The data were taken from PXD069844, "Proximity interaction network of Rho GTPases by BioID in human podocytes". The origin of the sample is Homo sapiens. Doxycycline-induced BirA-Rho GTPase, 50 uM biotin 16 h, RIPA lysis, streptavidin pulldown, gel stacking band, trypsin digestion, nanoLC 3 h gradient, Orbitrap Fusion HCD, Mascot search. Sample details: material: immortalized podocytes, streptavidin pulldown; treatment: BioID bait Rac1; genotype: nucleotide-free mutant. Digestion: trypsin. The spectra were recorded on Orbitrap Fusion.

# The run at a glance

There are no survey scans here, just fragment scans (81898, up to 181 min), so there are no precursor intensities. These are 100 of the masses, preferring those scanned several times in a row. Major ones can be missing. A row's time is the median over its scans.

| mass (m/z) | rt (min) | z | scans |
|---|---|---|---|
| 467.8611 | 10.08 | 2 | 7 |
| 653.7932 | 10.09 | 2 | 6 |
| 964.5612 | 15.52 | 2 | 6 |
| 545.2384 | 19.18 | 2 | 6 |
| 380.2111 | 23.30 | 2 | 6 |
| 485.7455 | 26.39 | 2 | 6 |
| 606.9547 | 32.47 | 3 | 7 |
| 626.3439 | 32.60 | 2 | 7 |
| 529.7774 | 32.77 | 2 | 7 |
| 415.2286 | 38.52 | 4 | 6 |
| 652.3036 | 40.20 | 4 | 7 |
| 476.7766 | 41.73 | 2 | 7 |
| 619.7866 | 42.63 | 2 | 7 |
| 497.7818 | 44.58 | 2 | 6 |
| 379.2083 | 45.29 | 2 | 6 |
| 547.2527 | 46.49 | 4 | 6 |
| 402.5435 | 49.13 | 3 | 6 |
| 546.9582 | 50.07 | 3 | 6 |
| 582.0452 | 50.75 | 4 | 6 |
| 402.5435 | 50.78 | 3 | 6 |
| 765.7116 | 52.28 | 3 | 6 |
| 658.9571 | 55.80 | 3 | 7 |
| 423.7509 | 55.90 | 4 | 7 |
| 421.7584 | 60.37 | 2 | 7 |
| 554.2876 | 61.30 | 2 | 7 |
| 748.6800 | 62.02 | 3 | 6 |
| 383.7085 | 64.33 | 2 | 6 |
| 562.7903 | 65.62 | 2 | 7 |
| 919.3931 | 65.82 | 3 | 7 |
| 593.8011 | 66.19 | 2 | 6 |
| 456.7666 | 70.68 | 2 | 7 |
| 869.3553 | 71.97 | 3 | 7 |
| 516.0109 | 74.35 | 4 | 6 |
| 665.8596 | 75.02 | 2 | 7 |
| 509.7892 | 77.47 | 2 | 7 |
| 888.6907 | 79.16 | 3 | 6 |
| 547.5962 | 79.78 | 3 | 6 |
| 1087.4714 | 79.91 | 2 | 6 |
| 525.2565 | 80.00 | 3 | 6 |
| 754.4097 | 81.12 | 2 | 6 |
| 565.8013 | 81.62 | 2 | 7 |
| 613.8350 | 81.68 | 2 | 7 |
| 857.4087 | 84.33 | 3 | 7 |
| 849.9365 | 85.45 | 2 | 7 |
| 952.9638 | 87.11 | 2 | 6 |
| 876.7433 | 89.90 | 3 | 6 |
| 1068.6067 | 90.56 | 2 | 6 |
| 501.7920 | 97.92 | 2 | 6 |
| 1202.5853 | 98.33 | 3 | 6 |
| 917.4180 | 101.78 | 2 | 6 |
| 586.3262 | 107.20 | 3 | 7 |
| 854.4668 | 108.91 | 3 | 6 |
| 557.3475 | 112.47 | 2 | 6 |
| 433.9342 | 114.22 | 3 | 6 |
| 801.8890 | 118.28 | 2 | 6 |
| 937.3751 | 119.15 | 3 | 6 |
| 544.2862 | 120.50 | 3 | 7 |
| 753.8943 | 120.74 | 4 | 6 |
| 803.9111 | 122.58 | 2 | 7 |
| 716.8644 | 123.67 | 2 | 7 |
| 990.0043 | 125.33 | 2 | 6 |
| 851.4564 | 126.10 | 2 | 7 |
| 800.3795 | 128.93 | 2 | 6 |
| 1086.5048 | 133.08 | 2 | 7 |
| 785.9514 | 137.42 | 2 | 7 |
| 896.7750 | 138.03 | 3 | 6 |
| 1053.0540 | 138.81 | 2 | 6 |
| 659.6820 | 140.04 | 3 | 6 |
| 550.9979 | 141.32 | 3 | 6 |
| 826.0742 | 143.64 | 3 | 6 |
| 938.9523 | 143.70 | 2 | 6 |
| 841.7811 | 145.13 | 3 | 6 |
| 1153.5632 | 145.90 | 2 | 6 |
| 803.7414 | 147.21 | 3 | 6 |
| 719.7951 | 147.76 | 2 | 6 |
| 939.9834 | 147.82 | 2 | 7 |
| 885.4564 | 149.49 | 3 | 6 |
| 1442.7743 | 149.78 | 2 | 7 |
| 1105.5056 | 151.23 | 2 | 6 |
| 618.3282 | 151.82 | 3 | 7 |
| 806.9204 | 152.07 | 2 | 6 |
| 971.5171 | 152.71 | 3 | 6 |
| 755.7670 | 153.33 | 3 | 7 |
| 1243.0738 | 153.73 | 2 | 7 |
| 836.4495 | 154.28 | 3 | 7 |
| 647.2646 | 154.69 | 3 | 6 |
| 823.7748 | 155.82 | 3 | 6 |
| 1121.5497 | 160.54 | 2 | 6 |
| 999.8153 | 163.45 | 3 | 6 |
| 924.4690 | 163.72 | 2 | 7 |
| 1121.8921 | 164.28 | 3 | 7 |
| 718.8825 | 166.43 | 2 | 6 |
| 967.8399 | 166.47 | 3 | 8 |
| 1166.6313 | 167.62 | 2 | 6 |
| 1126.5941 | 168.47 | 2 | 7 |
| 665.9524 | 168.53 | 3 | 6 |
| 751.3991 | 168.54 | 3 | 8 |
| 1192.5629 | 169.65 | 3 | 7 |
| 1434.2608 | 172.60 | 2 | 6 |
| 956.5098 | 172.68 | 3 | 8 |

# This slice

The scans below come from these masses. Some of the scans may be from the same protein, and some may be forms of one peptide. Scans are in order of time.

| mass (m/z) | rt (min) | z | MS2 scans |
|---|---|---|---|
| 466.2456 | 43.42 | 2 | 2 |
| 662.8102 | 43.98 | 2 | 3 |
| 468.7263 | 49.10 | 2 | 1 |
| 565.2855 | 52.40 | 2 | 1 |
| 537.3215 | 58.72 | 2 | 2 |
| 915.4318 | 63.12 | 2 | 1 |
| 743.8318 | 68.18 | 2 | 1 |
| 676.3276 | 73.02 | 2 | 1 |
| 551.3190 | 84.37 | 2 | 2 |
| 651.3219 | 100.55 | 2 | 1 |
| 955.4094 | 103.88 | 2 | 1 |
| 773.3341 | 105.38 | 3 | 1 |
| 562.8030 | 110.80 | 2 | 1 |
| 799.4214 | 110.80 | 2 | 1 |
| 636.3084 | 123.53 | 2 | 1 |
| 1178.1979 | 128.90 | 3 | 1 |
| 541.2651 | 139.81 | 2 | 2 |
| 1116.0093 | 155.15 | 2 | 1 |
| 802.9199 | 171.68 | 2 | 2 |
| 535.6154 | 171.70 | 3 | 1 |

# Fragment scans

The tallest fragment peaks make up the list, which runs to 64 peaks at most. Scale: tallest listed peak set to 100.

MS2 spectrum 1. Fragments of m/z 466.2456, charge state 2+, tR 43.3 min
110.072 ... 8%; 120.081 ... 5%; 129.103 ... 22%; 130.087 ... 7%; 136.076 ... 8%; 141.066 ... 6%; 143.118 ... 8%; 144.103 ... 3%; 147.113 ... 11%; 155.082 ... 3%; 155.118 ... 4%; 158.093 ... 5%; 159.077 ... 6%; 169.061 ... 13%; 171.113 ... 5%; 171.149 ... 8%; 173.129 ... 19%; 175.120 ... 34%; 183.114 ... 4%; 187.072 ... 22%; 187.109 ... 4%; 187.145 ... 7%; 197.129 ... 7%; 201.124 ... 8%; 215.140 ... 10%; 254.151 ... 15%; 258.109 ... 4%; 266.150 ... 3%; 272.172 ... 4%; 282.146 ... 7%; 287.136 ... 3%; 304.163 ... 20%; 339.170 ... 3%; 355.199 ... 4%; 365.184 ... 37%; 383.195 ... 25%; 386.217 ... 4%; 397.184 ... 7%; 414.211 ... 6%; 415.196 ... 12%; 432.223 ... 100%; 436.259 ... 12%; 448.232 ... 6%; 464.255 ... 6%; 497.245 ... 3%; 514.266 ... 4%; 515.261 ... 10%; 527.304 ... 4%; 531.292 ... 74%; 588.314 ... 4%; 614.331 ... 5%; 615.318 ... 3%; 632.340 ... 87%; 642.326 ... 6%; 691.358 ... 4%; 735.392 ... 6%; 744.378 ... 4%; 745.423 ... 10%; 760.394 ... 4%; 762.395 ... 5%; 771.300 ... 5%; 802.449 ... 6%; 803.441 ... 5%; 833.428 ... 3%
Sequences that fit:
- EGLTVQER (firm)
Source protein: Isoform 2 of Myosin phosphatase Rho-interacting protein (MPRIP, Q6WCQ1-2)
What each peak is:
ion	m/z
int GL-CO	143.118
y1-NH3	158.093
a2	159.077
b2-H2O	169.061
int GL	171.113
int TV-CO	173.129
y1	175.120
int TV-H2O	183.114
b2	187.072
int LT-CO	187.145
int LT-H2O	197.129
int TV	201.124
int LT	215.140
int QE	258.109
y4(2+)	266.150
b3-H2O	282.146
y2-NH3	287.136
y2	304.163
b4-H2O	383.195
y3-H2O	414.211
y3-NH3	415.196
y3	432.223
y4-NH3	514.266
y4	531.292
y5-H2O	614.331
y5-NH3	615.318
y5	632.340
y6	745.423
y7	802.449

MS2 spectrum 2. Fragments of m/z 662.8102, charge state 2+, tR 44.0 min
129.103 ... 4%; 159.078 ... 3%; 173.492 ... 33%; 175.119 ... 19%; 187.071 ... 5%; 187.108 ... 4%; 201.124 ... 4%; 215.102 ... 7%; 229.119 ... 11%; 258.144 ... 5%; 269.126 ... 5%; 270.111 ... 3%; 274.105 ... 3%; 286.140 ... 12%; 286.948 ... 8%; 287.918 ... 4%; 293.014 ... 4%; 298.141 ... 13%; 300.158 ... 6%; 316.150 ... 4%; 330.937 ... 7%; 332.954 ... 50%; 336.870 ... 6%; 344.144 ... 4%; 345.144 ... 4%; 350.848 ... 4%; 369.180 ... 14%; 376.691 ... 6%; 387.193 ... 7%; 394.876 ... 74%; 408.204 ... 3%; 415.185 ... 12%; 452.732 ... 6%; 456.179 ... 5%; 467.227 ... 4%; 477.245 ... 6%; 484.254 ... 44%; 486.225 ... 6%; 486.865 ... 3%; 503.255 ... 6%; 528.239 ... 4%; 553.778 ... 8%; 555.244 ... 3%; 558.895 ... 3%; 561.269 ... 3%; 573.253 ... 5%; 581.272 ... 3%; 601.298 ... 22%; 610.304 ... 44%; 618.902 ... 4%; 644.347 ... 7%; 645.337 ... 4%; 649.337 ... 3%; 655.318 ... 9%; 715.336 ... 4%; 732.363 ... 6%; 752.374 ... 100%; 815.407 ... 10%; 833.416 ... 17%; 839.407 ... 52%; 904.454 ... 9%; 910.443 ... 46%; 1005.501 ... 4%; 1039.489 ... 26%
Sequences that fit:
- ADVEASPGNPPDR (firm)
Source protein: Transmembrane protein 51 (TMEM51, Q9NW97)
What each peak is:
ion	m/z
a2	159.078
y1	175.119
b2	187.071
int DV-CO	187.108
int VE-CO	201.124
int DV	215.102
int VE	229.119
a3	258.144
int PGN	269.126
b3	286.140
int VEA	300.158
y7(2+)	376.691
b4	415.185
y4-NH3	467.227
y4	484.254
b5	486.225
b6-H2O	555.244
y11-NH3(2+)	561.269
b6	573.253
y5-NH3	581.272
y6	655.318
y7	752.374
y8	839.407
y9	910.443
y10	1039.489

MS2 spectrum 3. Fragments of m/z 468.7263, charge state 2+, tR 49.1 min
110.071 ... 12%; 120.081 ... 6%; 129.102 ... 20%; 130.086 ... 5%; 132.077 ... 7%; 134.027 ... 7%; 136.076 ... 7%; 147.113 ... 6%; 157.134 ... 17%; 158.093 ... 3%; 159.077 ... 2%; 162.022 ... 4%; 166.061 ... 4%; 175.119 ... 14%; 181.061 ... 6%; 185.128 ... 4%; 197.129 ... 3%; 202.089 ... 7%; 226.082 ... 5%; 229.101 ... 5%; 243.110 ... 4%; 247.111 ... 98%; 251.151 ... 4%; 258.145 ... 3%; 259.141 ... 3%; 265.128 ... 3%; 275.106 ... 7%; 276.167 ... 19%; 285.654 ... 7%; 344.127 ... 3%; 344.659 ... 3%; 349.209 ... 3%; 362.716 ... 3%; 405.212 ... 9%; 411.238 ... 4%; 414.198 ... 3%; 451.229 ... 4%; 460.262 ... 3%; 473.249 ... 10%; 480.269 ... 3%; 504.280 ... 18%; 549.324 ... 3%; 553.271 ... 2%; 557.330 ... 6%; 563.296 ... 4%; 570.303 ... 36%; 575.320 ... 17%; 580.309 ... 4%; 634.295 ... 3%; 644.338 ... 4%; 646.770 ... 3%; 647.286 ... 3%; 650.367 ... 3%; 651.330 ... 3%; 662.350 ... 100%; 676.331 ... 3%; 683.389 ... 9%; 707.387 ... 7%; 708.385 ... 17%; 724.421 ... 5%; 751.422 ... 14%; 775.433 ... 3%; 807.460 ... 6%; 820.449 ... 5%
Sequences that fit:
- C(cm)ISAVETR (firm)
Source protein: Rho GTPase-activating protein 10 (ARHGAP10, A1A4S6)
What each peak is:
ion	m/z
a1	134.027
y1-NH3	158.093
int SA	159.077
y1	175.119
a2	247.111
int SAV	258.145
y2-NH3	259.141
b2	275.106
y2	276.167
b3-H2O	344.127
y3	405.212
y4	504.280
y5	575.320
y6-H2O	644.338
y6	662.350
y7	775.433
Probable second peptide in the scan: NQGATIHLPPSNR [z=3] - b2 243.110, y4 473.249, y5 570.303, y6 683.389, y7 820.449

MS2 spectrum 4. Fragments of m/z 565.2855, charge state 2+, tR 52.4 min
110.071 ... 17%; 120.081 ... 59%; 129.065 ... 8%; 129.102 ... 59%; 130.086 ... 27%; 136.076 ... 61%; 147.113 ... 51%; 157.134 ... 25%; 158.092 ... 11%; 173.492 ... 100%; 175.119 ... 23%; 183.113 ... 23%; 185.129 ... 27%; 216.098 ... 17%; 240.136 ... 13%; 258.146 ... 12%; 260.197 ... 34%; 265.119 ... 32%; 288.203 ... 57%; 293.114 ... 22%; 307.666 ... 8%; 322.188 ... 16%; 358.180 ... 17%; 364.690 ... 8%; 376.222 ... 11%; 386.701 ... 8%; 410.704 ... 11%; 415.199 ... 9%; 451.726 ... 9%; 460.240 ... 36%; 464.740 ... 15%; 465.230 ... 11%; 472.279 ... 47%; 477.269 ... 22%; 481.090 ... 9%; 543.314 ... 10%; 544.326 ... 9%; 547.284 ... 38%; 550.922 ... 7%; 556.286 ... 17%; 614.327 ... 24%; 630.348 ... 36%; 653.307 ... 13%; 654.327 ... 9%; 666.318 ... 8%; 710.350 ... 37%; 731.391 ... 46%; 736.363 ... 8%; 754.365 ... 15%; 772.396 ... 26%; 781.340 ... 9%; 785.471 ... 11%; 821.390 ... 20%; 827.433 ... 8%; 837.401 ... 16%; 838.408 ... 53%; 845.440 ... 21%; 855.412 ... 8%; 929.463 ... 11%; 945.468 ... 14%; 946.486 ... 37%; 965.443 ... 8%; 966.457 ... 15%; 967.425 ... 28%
Sequences that fit:
- (pyro)-QVFGTHTTQK (firm)
Source protein: Kinesin-like protein KIF23 (KIF23, Q02241)
What each peak is:
ion	m/z
immonium H	110.071
immonium F	120.081
y1-H2O	129.102
y1-NH3	130.086
y1	147.113
a2	183.113
y2-NH3	258.146
y5(2+)	307.666
b3	358.180
y3	376.222
y7(2+)	386.701
b4	415.199
y8-NH3(2+)	451.726
y8(2+)	460.240
y4	477.269
p-H2O(2+)	556.286
y5	614.327
b6	653.307
b7	754.365
y7	772.396
b8-H2O	837.401
b8	855.412
b9-H2O	965.443
Probable second peptide in the scan: LATNTSAPDLK [z=2] - b2 185.129, y2 260.197, y4 472.279, y5 543.314, y6 630.348, y8 845.440, y9 946.486

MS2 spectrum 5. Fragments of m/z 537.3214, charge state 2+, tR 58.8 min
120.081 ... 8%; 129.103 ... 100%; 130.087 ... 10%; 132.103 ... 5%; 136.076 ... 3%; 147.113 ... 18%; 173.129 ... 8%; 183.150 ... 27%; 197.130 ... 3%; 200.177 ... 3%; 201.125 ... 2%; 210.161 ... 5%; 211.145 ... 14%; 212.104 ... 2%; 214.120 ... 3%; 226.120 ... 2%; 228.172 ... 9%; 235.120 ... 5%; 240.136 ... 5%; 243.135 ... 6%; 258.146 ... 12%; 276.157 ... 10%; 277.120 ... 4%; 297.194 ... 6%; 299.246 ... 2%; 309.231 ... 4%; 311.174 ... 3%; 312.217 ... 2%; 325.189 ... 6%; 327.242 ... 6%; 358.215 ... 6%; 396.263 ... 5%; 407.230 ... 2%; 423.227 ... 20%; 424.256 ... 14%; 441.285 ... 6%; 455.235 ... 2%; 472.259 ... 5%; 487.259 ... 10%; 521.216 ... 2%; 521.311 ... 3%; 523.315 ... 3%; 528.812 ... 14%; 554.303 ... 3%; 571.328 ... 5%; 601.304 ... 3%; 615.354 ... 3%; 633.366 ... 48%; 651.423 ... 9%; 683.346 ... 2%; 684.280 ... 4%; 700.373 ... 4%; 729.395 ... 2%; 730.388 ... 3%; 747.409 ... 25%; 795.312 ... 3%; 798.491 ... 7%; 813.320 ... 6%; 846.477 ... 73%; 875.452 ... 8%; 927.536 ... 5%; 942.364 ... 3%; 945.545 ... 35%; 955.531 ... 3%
Sequences that fit:
- KVVNPLFEK (firm)
Source protein: Large ribosomal subunit protein eL8 (RPL7A, P62424)
What each peak is:
ion	m/z
immonium F	120.081
y1-H2O	129.103
y1-NH3	130.087
y1	147.113
a2	200.177
b2-H2O	210.161
b2-NH3	211.145
int NP	212.104
int VN	214.120
b2	228.172
y2-H2O	258.146
y2	276.157
int FE	277.120
a3	299.246
b3-H2O	309.231
int VNP	311.174
int NPL	325.189
b3	327.242
int PLF	358.215
y3	423.227
b4-NH3	424.256
b4	441.285
int NPLF	472.259
int PLFE	487.259
b5-NH3	521.311
p-NH3(2+)	528.812
y5-H2O	615.354
y5	633.366
b6	651.423
y6-H2O	729.395
y6-NH3	730.388
y6	747.409
b7	798.491
y7	846.477
b8	927.536
y8	945.545

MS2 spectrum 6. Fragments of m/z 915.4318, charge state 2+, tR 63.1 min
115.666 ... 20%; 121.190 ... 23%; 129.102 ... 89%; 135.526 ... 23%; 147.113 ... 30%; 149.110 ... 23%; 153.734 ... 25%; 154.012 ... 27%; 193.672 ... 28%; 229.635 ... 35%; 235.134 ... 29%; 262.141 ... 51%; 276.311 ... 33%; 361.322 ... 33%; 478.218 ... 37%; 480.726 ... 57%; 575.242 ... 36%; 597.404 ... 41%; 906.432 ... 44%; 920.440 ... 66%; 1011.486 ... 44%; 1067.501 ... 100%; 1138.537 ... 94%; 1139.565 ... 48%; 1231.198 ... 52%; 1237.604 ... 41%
Sequences that fit:
- KTC(cm)TTVAFTQVNSEDK (firm)
Source protein: Large ribosomal subunit protein eL8 (RPL7A, P62424)
What each peak is:
ion	m/z
y1-H2O	129.102
y1	147.113
y2	262.141
y4	478.218
b5-H2O	575.242
p-H2O(2+)	906.432
y8	920.440
b9	1011.486
y9	1067.501
y10	1138.537
y11	1237.604

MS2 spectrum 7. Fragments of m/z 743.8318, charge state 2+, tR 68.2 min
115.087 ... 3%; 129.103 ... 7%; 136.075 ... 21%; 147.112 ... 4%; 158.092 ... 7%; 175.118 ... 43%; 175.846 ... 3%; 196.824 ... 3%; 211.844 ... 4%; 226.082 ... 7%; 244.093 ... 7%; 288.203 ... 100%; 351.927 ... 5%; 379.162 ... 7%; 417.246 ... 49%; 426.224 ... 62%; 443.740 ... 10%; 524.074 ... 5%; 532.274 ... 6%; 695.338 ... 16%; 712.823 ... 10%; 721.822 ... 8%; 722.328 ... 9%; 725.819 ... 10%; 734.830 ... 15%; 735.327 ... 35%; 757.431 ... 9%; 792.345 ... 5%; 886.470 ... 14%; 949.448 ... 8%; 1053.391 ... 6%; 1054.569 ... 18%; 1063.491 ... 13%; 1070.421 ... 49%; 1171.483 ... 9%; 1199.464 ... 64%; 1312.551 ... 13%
Sequences that fit:
- (fo)-TNYNDRYDEIR (good)
Source protein: Large ribosomal subunit protein eL8 (RPL7A, P62424)
What each peak is:
ion	m/z
immonium Y	136.075
y1-NH3	158.092
y1	175.118
b2-H2O	226.082
b2	244.093
y2	288.203
a3	379.162
y3	417.246
y6(2+)	426.224
y4	532.274
y5	695.338
p-H2O(2+)	734.830
p-NH3(2+)	735.327
y7-NH3	949.448
b8-NH3	1053.391
y8-NH3	1063.491
b8	1070.421
b9	1199.464
b10	1312.551

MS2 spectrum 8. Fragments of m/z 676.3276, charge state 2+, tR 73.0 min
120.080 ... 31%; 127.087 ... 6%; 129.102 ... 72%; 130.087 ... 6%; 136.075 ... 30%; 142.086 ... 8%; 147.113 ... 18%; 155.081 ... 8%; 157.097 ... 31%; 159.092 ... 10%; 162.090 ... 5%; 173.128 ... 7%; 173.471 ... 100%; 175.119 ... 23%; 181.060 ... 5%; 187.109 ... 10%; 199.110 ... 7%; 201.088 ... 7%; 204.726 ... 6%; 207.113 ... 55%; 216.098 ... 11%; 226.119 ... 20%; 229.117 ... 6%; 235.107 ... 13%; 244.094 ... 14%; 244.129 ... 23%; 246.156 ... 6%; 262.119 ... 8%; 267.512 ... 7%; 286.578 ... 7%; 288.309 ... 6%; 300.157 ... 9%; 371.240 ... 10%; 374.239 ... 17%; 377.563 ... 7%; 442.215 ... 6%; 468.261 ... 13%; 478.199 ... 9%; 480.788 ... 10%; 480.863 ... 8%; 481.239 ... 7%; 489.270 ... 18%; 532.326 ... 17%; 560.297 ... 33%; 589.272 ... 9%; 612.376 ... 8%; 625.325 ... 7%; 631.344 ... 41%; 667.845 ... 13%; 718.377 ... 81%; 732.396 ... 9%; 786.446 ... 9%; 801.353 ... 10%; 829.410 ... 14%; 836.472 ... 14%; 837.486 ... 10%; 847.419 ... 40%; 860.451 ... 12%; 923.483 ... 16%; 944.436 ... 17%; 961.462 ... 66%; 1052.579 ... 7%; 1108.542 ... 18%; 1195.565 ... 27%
Sequences that fit:
- GVSFNESAADNLK (firm)
Source protein: Granule associated Rac and RHOG effector protein 1 (GARRE1, O15063)
What each peak is:
ion	m/z
immonium F	120.080
a2	129.102
y1-NH3	130.087
y1	147.113
b2	157.097
int VS	187.109
int SF-CO	207.113
int NE-CO	216.098
b3-H2O	226.119
int SF	235.107
int NE	244.094
b3	244.129
int FN	262.119
y3	374.239
int SFNE	478.199
y9(2+)	481.239
y4	489.270
y5	560.297
y11-H2O(2+)	589.272
y6	631.344
y7	718.377
y8-H2O	829.410
y8	847.419
y9-NH3	944.436
y9	961.462
y10	1108.542
y11	1195.565

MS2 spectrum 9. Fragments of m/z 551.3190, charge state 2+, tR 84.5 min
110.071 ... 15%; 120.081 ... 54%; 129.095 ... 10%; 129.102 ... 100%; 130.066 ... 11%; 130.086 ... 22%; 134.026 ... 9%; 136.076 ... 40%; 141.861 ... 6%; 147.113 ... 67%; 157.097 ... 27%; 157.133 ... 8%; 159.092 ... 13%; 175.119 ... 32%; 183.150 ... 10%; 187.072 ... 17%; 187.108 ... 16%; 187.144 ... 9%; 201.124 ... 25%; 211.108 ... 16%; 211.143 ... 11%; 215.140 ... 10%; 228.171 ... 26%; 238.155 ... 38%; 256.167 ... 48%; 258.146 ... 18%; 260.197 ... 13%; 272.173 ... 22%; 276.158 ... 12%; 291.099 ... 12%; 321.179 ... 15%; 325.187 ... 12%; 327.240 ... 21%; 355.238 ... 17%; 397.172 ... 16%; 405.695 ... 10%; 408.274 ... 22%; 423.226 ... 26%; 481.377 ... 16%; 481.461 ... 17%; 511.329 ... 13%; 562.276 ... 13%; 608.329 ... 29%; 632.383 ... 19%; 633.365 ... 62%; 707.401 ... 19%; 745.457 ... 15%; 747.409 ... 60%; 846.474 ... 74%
Relative to scan 5, this peptide measures about 28.00 Da heavier. The peaks in common include scan 5's y1, y2, y3, y5, y6 and y7. Moved by the same mass: scan 5's b2 to 256.167, b3 to 355.238.
Sequences that fit:
- (fo)-KVVNPLFEK (fair)
- K(fo)VVNPLFEK (speculative)
Source protein: Large ribosomal subunit protein eL8 (RPL7A, P62424)
What each peak is for the first candidate:
ion	m/z
immonium F	120.081
a1	129.102
y1-NH3	130.086
y1	147.113
b1	157.097
int PL-CO	183.150
int PL	211.143
a2	228.171
b2-H2O	238.155
b2	256.167
y2-H2O	258.146
y2	276.158
int NPL	325.187
a3	327.240
b3	355.238
y3	423.226
y5	633.365
y6	747.409
y7	846.474

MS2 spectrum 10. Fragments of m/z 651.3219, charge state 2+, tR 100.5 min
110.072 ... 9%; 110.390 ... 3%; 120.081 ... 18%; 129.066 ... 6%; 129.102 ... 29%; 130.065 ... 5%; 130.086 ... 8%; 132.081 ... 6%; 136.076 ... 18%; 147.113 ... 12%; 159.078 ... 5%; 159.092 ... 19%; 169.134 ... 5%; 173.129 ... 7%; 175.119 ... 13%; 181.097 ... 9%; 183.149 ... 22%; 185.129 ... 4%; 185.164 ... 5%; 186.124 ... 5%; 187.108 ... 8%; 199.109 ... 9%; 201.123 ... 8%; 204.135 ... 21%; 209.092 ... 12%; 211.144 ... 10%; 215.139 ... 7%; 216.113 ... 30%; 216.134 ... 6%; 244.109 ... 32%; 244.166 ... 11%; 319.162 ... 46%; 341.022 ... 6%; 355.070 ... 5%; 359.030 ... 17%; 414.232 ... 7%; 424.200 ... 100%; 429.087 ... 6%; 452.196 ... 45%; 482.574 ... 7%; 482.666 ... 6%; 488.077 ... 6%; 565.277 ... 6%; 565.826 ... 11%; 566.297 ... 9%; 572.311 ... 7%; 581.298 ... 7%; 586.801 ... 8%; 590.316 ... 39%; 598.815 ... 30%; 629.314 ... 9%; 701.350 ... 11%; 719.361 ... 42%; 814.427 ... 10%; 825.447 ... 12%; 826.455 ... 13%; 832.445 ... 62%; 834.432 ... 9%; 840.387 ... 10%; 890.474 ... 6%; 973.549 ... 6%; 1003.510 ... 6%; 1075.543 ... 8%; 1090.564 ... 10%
Sequences that fit:
- EPGWLEGTLN(deam)GK (firm)
Source protein: Rho GTPase-activating protein 10 (ARHGAP10, A1A4S6) (or a close relative)
What each peak is:
ion	m/z
y1-H2O	129.102
y1-NH3	130.086
y1	147.113
immonium W	159.092
y2-H2O	186.124
y2-NH3	187.108
a2	199.109
y2	204.135
b2-H2O	209.092
y3	319.162
b4-H2O	452.196
b5-H2O	565.277
y6-H2O	572.311
y11(2+)	586.801
y6	590.316
y7-H2O	701.350
y7	719.361
y8-H2O	814.427
y8	832.445
y10	1075.543

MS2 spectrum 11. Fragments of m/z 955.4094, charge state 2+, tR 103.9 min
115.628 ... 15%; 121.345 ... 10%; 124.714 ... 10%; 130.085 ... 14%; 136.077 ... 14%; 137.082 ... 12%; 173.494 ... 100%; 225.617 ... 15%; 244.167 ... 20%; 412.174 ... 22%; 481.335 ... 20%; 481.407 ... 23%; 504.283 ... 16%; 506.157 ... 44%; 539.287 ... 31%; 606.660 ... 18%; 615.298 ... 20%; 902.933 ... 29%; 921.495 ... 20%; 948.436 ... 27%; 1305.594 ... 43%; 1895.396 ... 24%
Sequences that fit:
- TC(cm)NEVDLENSADWEVK (tentative)
Source protein: Rho GTPase-activating protein 10 (ARHGAP10, A1A4S6), if the peptide is right
What each peak is:
ion	m/z
y1-NH3	130.085
b4	506.157
y8	948.436
y11	1305.594

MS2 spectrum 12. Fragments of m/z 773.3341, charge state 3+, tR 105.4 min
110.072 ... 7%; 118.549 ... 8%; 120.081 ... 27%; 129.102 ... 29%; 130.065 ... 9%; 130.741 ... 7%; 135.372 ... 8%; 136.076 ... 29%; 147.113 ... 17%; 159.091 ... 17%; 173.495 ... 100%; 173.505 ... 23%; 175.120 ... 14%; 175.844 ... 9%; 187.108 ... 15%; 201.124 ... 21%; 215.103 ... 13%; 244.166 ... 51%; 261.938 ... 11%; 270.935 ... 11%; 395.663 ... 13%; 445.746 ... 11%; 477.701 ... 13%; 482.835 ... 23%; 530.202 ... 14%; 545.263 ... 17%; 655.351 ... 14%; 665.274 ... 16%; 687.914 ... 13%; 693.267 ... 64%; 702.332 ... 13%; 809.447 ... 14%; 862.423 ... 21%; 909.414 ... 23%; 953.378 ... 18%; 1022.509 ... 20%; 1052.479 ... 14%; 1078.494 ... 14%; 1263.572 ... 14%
Sequences that fit:
- HDYNYPYVDSSDFGLGEDPK (good)
Source protein: Sprouty-related, EVH1 domain-containing protein 2 (SPRED2, Q7Z698)
What each peak is:
ion	m/z
immonium H	110.072
immonium F	120.081
y1-H2O	129.102
immonium Y	136.076
y1	147.113
y2	244.166
b6(2+)	395.663
b4	530.202
y5	545.263
a5	665.274
b5	693.267
y8	862.423
b7	953.378

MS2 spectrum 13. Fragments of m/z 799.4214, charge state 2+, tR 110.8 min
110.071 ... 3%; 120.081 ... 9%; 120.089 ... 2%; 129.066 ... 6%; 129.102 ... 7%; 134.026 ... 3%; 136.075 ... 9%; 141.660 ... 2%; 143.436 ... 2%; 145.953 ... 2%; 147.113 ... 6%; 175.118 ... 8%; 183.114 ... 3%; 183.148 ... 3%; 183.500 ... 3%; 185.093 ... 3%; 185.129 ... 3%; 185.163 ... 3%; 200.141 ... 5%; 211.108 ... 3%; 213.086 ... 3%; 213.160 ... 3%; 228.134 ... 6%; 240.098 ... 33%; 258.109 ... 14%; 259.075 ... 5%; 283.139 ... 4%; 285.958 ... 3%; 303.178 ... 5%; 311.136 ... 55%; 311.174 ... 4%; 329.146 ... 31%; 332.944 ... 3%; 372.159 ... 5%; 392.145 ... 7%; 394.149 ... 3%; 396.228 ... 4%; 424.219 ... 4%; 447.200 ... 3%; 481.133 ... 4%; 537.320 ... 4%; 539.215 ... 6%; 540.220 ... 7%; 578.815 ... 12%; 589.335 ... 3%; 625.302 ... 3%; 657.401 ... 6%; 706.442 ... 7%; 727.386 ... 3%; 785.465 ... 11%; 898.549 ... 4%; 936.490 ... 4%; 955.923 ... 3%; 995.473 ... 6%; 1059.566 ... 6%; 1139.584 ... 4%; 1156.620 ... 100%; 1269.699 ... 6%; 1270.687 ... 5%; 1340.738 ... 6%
Sequences that fit:
- EQALPC(cm)IQIQLQR (firm)
Source protein: Granule associated Rac and RHOG effector protein 1 (GARRE1, O15063)
What each peak is:
ion	m/z
y1	175.118
int AL	185.129
b2-H2O	240.098
b2	258.109
int PC(cm)	259.075
y2	303.178
b3-H2O	311.136
b3	329.146
int LPC(cm)	372.159
b4-H2O	424.219
y9(2+)	578.815
y5	657.401
y6	785.465
y7	898.549
y8	1059.566
y9-NH3	1139.584
y9	1156.620
y10	1269.699
y11	1340.738

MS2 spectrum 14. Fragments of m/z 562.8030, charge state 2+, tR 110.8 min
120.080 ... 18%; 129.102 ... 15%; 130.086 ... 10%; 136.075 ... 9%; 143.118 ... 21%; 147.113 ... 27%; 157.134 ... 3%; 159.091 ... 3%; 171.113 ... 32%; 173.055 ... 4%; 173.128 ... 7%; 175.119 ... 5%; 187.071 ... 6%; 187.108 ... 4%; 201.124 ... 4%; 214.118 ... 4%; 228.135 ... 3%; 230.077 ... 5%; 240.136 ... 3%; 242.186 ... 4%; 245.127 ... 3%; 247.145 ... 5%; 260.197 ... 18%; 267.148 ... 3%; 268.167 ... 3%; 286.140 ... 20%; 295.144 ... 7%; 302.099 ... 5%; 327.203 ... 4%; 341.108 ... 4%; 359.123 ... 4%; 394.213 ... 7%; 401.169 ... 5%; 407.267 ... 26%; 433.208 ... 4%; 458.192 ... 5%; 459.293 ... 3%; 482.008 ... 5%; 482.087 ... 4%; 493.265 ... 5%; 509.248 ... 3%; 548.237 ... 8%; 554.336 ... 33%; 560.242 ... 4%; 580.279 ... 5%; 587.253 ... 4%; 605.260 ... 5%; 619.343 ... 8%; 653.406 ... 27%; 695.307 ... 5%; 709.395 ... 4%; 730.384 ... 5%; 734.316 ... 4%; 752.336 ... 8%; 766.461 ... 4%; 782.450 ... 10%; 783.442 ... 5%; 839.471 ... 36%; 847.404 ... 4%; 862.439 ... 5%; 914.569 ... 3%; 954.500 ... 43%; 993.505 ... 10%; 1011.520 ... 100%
Sequences that fit:
- LGDGEVFFLK (firm)
Source protein: Rho GTPase-activating protein 10 (ARHGAP10, A1A4S6)
What each peak is:
ion	m/z
immonium F	120.080
y1-H2O	129.102
y1-NH3	130.086
a2	143.118
y1	147.113
b2	171.113
int GD	173.055
int GE	187.071
int GDG	230.077
y2-H2O	242.186
int VF	247.145
y2	260.197
b3	286.140
int FF	295.144
int DGE	302.099
y5(2+)	327.203
int GDGE	359.123
int VFF	394.213
int DGEV	401.169
y3	407.267
int GEVF	433.208
y4	554.336
y5	653.406
y6	782.450
y7	839.471
b8-H2O	847.404
y8	954.500
y9-H2O	993.505
y9	1011.520

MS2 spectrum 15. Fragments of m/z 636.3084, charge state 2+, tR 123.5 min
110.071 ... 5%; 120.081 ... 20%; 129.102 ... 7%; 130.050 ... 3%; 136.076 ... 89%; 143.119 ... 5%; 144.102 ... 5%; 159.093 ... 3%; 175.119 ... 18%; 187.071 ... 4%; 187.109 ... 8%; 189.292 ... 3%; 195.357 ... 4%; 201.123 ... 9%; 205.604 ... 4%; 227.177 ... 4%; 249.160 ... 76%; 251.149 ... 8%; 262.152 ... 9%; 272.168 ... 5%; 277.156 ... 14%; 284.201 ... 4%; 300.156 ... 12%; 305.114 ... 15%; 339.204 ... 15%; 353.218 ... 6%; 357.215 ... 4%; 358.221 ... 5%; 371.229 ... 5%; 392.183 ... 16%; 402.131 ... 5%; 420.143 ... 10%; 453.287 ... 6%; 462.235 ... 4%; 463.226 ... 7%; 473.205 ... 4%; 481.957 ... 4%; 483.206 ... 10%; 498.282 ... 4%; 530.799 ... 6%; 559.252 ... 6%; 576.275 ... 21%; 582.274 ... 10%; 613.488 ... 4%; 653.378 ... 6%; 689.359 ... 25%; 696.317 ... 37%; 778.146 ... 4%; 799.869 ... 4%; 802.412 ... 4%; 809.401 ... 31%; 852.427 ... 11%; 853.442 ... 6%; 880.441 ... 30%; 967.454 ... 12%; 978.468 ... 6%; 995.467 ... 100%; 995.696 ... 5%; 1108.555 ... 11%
Sequences that fit:
- YLDALNVFC(cm)R (firm)
Source protein: Granule associated Rac and RHOG effector protein 1 (GARRE1, O15063)
What each peak is:
ion	m/z
immonium F	120.081
immonium Y	136.076
y1	175.119
int DA	187.071
a2	249.160
b2	277.156
int LDA	300.156
b3	392.183
b4	463.226
y3	483.206
y4	582.274
y5	696.317
y6	809.401
y7	880.441
y8	995.467
y9	1108.555

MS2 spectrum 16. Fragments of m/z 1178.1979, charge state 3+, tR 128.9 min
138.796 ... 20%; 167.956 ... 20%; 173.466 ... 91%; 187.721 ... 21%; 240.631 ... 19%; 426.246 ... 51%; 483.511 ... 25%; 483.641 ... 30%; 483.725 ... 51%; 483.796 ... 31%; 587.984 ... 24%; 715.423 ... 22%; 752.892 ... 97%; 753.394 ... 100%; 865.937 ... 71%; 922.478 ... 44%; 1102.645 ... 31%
Sequences that fit:
- VDSDDQWGEYSC(cm)VFLPEPM(ox)GTANIQLHGPPR (tentative)
Source protein: Basigin (BSG, P35613), if the peptide is right
What each peak is:
ion	m/z
y4	426.246
y14(2+)	752.892
y14(2+) M+1	753.394
y16(2+)	865.937
y17(2+)	922.478

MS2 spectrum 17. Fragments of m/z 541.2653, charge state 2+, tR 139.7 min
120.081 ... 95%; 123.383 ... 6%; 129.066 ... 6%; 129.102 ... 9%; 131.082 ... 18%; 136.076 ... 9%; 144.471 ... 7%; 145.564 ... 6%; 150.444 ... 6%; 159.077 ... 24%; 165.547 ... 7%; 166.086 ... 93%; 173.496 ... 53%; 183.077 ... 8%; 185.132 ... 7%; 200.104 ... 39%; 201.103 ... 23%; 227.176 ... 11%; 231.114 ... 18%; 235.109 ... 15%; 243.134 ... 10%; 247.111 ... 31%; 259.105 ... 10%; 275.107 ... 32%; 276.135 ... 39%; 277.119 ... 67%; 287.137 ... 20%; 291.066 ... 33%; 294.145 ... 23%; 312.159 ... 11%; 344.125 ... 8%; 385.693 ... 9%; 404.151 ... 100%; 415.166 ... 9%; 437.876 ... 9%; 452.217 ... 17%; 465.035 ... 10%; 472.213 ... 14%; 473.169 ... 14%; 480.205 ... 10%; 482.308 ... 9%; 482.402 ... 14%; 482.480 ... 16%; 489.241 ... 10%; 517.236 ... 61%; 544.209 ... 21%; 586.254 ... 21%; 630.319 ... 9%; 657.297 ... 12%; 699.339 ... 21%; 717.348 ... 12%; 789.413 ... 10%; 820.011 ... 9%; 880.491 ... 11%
Sequences that fit:
- LC(cm)ELLSAQF (firm)
Source protein: AP-2 complex subunit alpha-2 (AP2A2, O94973)
What each peak is:
ion	m/z
immonium F	120.081
int SA-CO	131.082
int SA	159.077
y1	166.086
int AQ	200.104
int LL	227.176
int EL	243.134
a2	247.111
b2	275.107
y2-H2O	276.135
y2-NH3	277.119
int SAQ	287.137
int C(cm)E	291.066
y2	294.145
b3	404.151
y4	452.217
a4	489.241
b4	517.236
b5	630.319
b6-H2O	699.339
b6	717.348
y7-H2O	789.413

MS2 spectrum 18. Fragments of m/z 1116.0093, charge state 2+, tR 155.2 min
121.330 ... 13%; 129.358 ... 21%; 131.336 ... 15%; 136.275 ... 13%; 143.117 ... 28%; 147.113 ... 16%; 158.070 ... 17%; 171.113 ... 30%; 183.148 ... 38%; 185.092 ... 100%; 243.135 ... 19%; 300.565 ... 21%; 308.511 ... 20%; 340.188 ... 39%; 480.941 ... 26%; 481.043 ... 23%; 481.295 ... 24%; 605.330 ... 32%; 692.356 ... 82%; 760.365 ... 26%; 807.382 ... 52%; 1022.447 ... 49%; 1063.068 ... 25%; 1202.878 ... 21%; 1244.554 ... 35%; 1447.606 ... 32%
Sequences that fit:
- GLQPLEFSDC(cm)YLDSPWFR (good)
Source protein: Rho GTPase-activating protein 10 (ARHGAP10, A1A4S6)
What each peak is:
ion	m/z
a2	143.117
b2	171.113
int PLE	340.188
y4	605.330
y5	692.356
y6	807.382
y16-NH3(2+)	1022.447
y9	1244.554

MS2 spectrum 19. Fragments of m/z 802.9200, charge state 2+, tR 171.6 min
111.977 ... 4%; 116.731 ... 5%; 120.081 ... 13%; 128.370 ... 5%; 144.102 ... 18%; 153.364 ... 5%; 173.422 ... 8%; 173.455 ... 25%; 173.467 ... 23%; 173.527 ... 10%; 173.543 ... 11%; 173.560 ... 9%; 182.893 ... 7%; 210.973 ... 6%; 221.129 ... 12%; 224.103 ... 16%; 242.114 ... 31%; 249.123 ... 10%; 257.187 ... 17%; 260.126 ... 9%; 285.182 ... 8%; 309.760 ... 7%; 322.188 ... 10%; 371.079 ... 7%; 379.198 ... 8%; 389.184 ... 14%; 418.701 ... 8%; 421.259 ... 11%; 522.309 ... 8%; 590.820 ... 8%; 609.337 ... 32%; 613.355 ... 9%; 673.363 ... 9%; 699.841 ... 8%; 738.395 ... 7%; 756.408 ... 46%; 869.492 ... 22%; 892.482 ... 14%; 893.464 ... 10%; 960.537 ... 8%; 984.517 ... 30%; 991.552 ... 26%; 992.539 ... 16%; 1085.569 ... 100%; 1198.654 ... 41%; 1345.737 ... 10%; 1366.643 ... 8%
Sequences that fit:
- ASTFLTDLFSTVFR (firm)
Source protein: Granule associated Rac and RHOG effector protein 1 (GARRE1, O15063)
What each peak is:
ion	m/z
immonium F	120.081
int TF-CO	221.129
b3-H2O	242.114
int TF	249.123
b3	260.126
y2	322.188
b4-H2O	389.184
y3	421.259
y4	522.309
y10-H2O(2+)	590.820
y5	609.337
y11(2+)	673.363
y6-H2O	738.395
y6	756.408
y7	869.492
y8	984.517
y9	1085.569
y10	1198.654
y11	1345.737

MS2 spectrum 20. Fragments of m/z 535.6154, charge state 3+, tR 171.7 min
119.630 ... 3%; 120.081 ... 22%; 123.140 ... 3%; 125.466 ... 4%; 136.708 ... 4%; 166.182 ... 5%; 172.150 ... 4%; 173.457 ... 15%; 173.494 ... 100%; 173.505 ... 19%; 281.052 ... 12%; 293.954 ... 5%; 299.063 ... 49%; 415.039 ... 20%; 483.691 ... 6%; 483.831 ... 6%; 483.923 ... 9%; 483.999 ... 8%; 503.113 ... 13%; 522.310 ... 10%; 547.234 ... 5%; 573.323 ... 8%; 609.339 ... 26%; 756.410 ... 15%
The same neutral mass as scan 19, at another charge and at about the same time. The peaks in common include scan 19's y4, y5 and y6.
Sequences that fit:
- ASTFLTDLFSTVFR (tentative)
Source protein: Granule associated Rac and RHOG effector protein 1 (GARRE1, O15063), if the peptide is right
What each peak is:
ion	m/z
immonium F	120.081
y4	522.310
y5	609.339
y6	756.410

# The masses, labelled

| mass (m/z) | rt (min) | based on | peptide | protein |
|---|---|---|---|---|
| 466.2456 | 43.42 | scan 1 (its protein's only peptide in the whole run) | EGLTVQER | MPRIP (rests on one peptide) |
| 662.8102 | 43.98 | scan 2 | ADVEASPGNPPDR | TMEM51 |
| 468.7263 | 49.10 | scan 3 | C(cm)ISAVETR | ARHGAP10 |
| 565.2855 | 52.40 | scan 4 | (pyro)-QVFGTHTTQK | KIF23 |
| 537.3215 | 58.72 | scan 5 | KVVNPLFEK | RPL7A |
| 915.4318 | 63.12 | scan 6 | KTC(cm)TTVAFTQVNSEDK | RPL7A |
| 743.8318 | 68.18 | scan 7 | (fo)-TNYNDRYDEIR | RPL7A |
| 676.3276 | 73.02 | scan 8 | GVSFNESAADNLK | GARRE1 |
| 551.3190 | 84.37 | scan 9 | (fo)-KVVNPLFEK (site uncertain) | RPL7A |
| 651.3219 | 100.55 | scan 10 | EPGWLEGTLN(deam)GK | ARHGAP10 (or a close relative) |
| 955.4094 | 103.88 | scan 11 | TC(cm)NEVDLENSADWEVK (uncertain) | ARHGAP10, if the peptide is right |
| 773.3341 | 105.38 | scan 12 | HDYNYPYVDSSDFGLGEDPK | SPRED2 |
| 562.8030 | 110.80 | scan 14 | LGDGEVFFLK | ARHGAP10 |
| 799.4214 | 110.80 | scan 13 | EQALPC(cm)IQIQLQR | GARRE1 |
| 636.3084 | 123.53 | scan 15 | YLDALNVFC(cm)R | GARRE1 |
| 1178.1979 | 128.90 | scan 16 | VDSDDQWGEYSC(cm)VFLPEPM(ox)GTANIQLHGPPR (uncertain) | BSG, if the peptide is right |
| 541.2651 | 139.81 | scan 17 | LC(cm)ELLSAQF | AP2A2 |
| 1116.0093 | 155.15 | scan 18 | GLQPLEFSDC(cm)YLDSPWFR | ARHGAP10 |
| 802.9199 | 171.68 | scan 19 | ASTFLTDLFSTVFR | GARRE1 |
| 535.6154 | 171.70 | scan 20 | ASTFLTDLFSTVFR (uncertain) | GARRE1, if the peptide is right |

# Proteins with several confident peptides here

- Scans 3, 10, 14 and 18: 4 peptides of Rho GTPase-activating protein 10 (ARHGAP10, A1A4S6). These scans cover residues 2-19, 313-322, 402-409 and 763-774 of its 786 residues. 1 of the peptides could also come from a close relative. Scan 11 may belong here too.
- Scans 5, 6, 7 and 9: 3 peptides of Large ribosomal subunit protein eL8 (RPL7A, P62424). These scans cover residues 26-34, 197-212 and 224-234 of its 266 residues.
- Scans 8, 13, 15 and 19: 4 peptides of Granule associated Rac and RHOG effector protein 1 (GARRE1, O15063). These scans cover residues 83-106, 353-365 and 497-509 of its 1070 residues. Scan 20 may belong here too.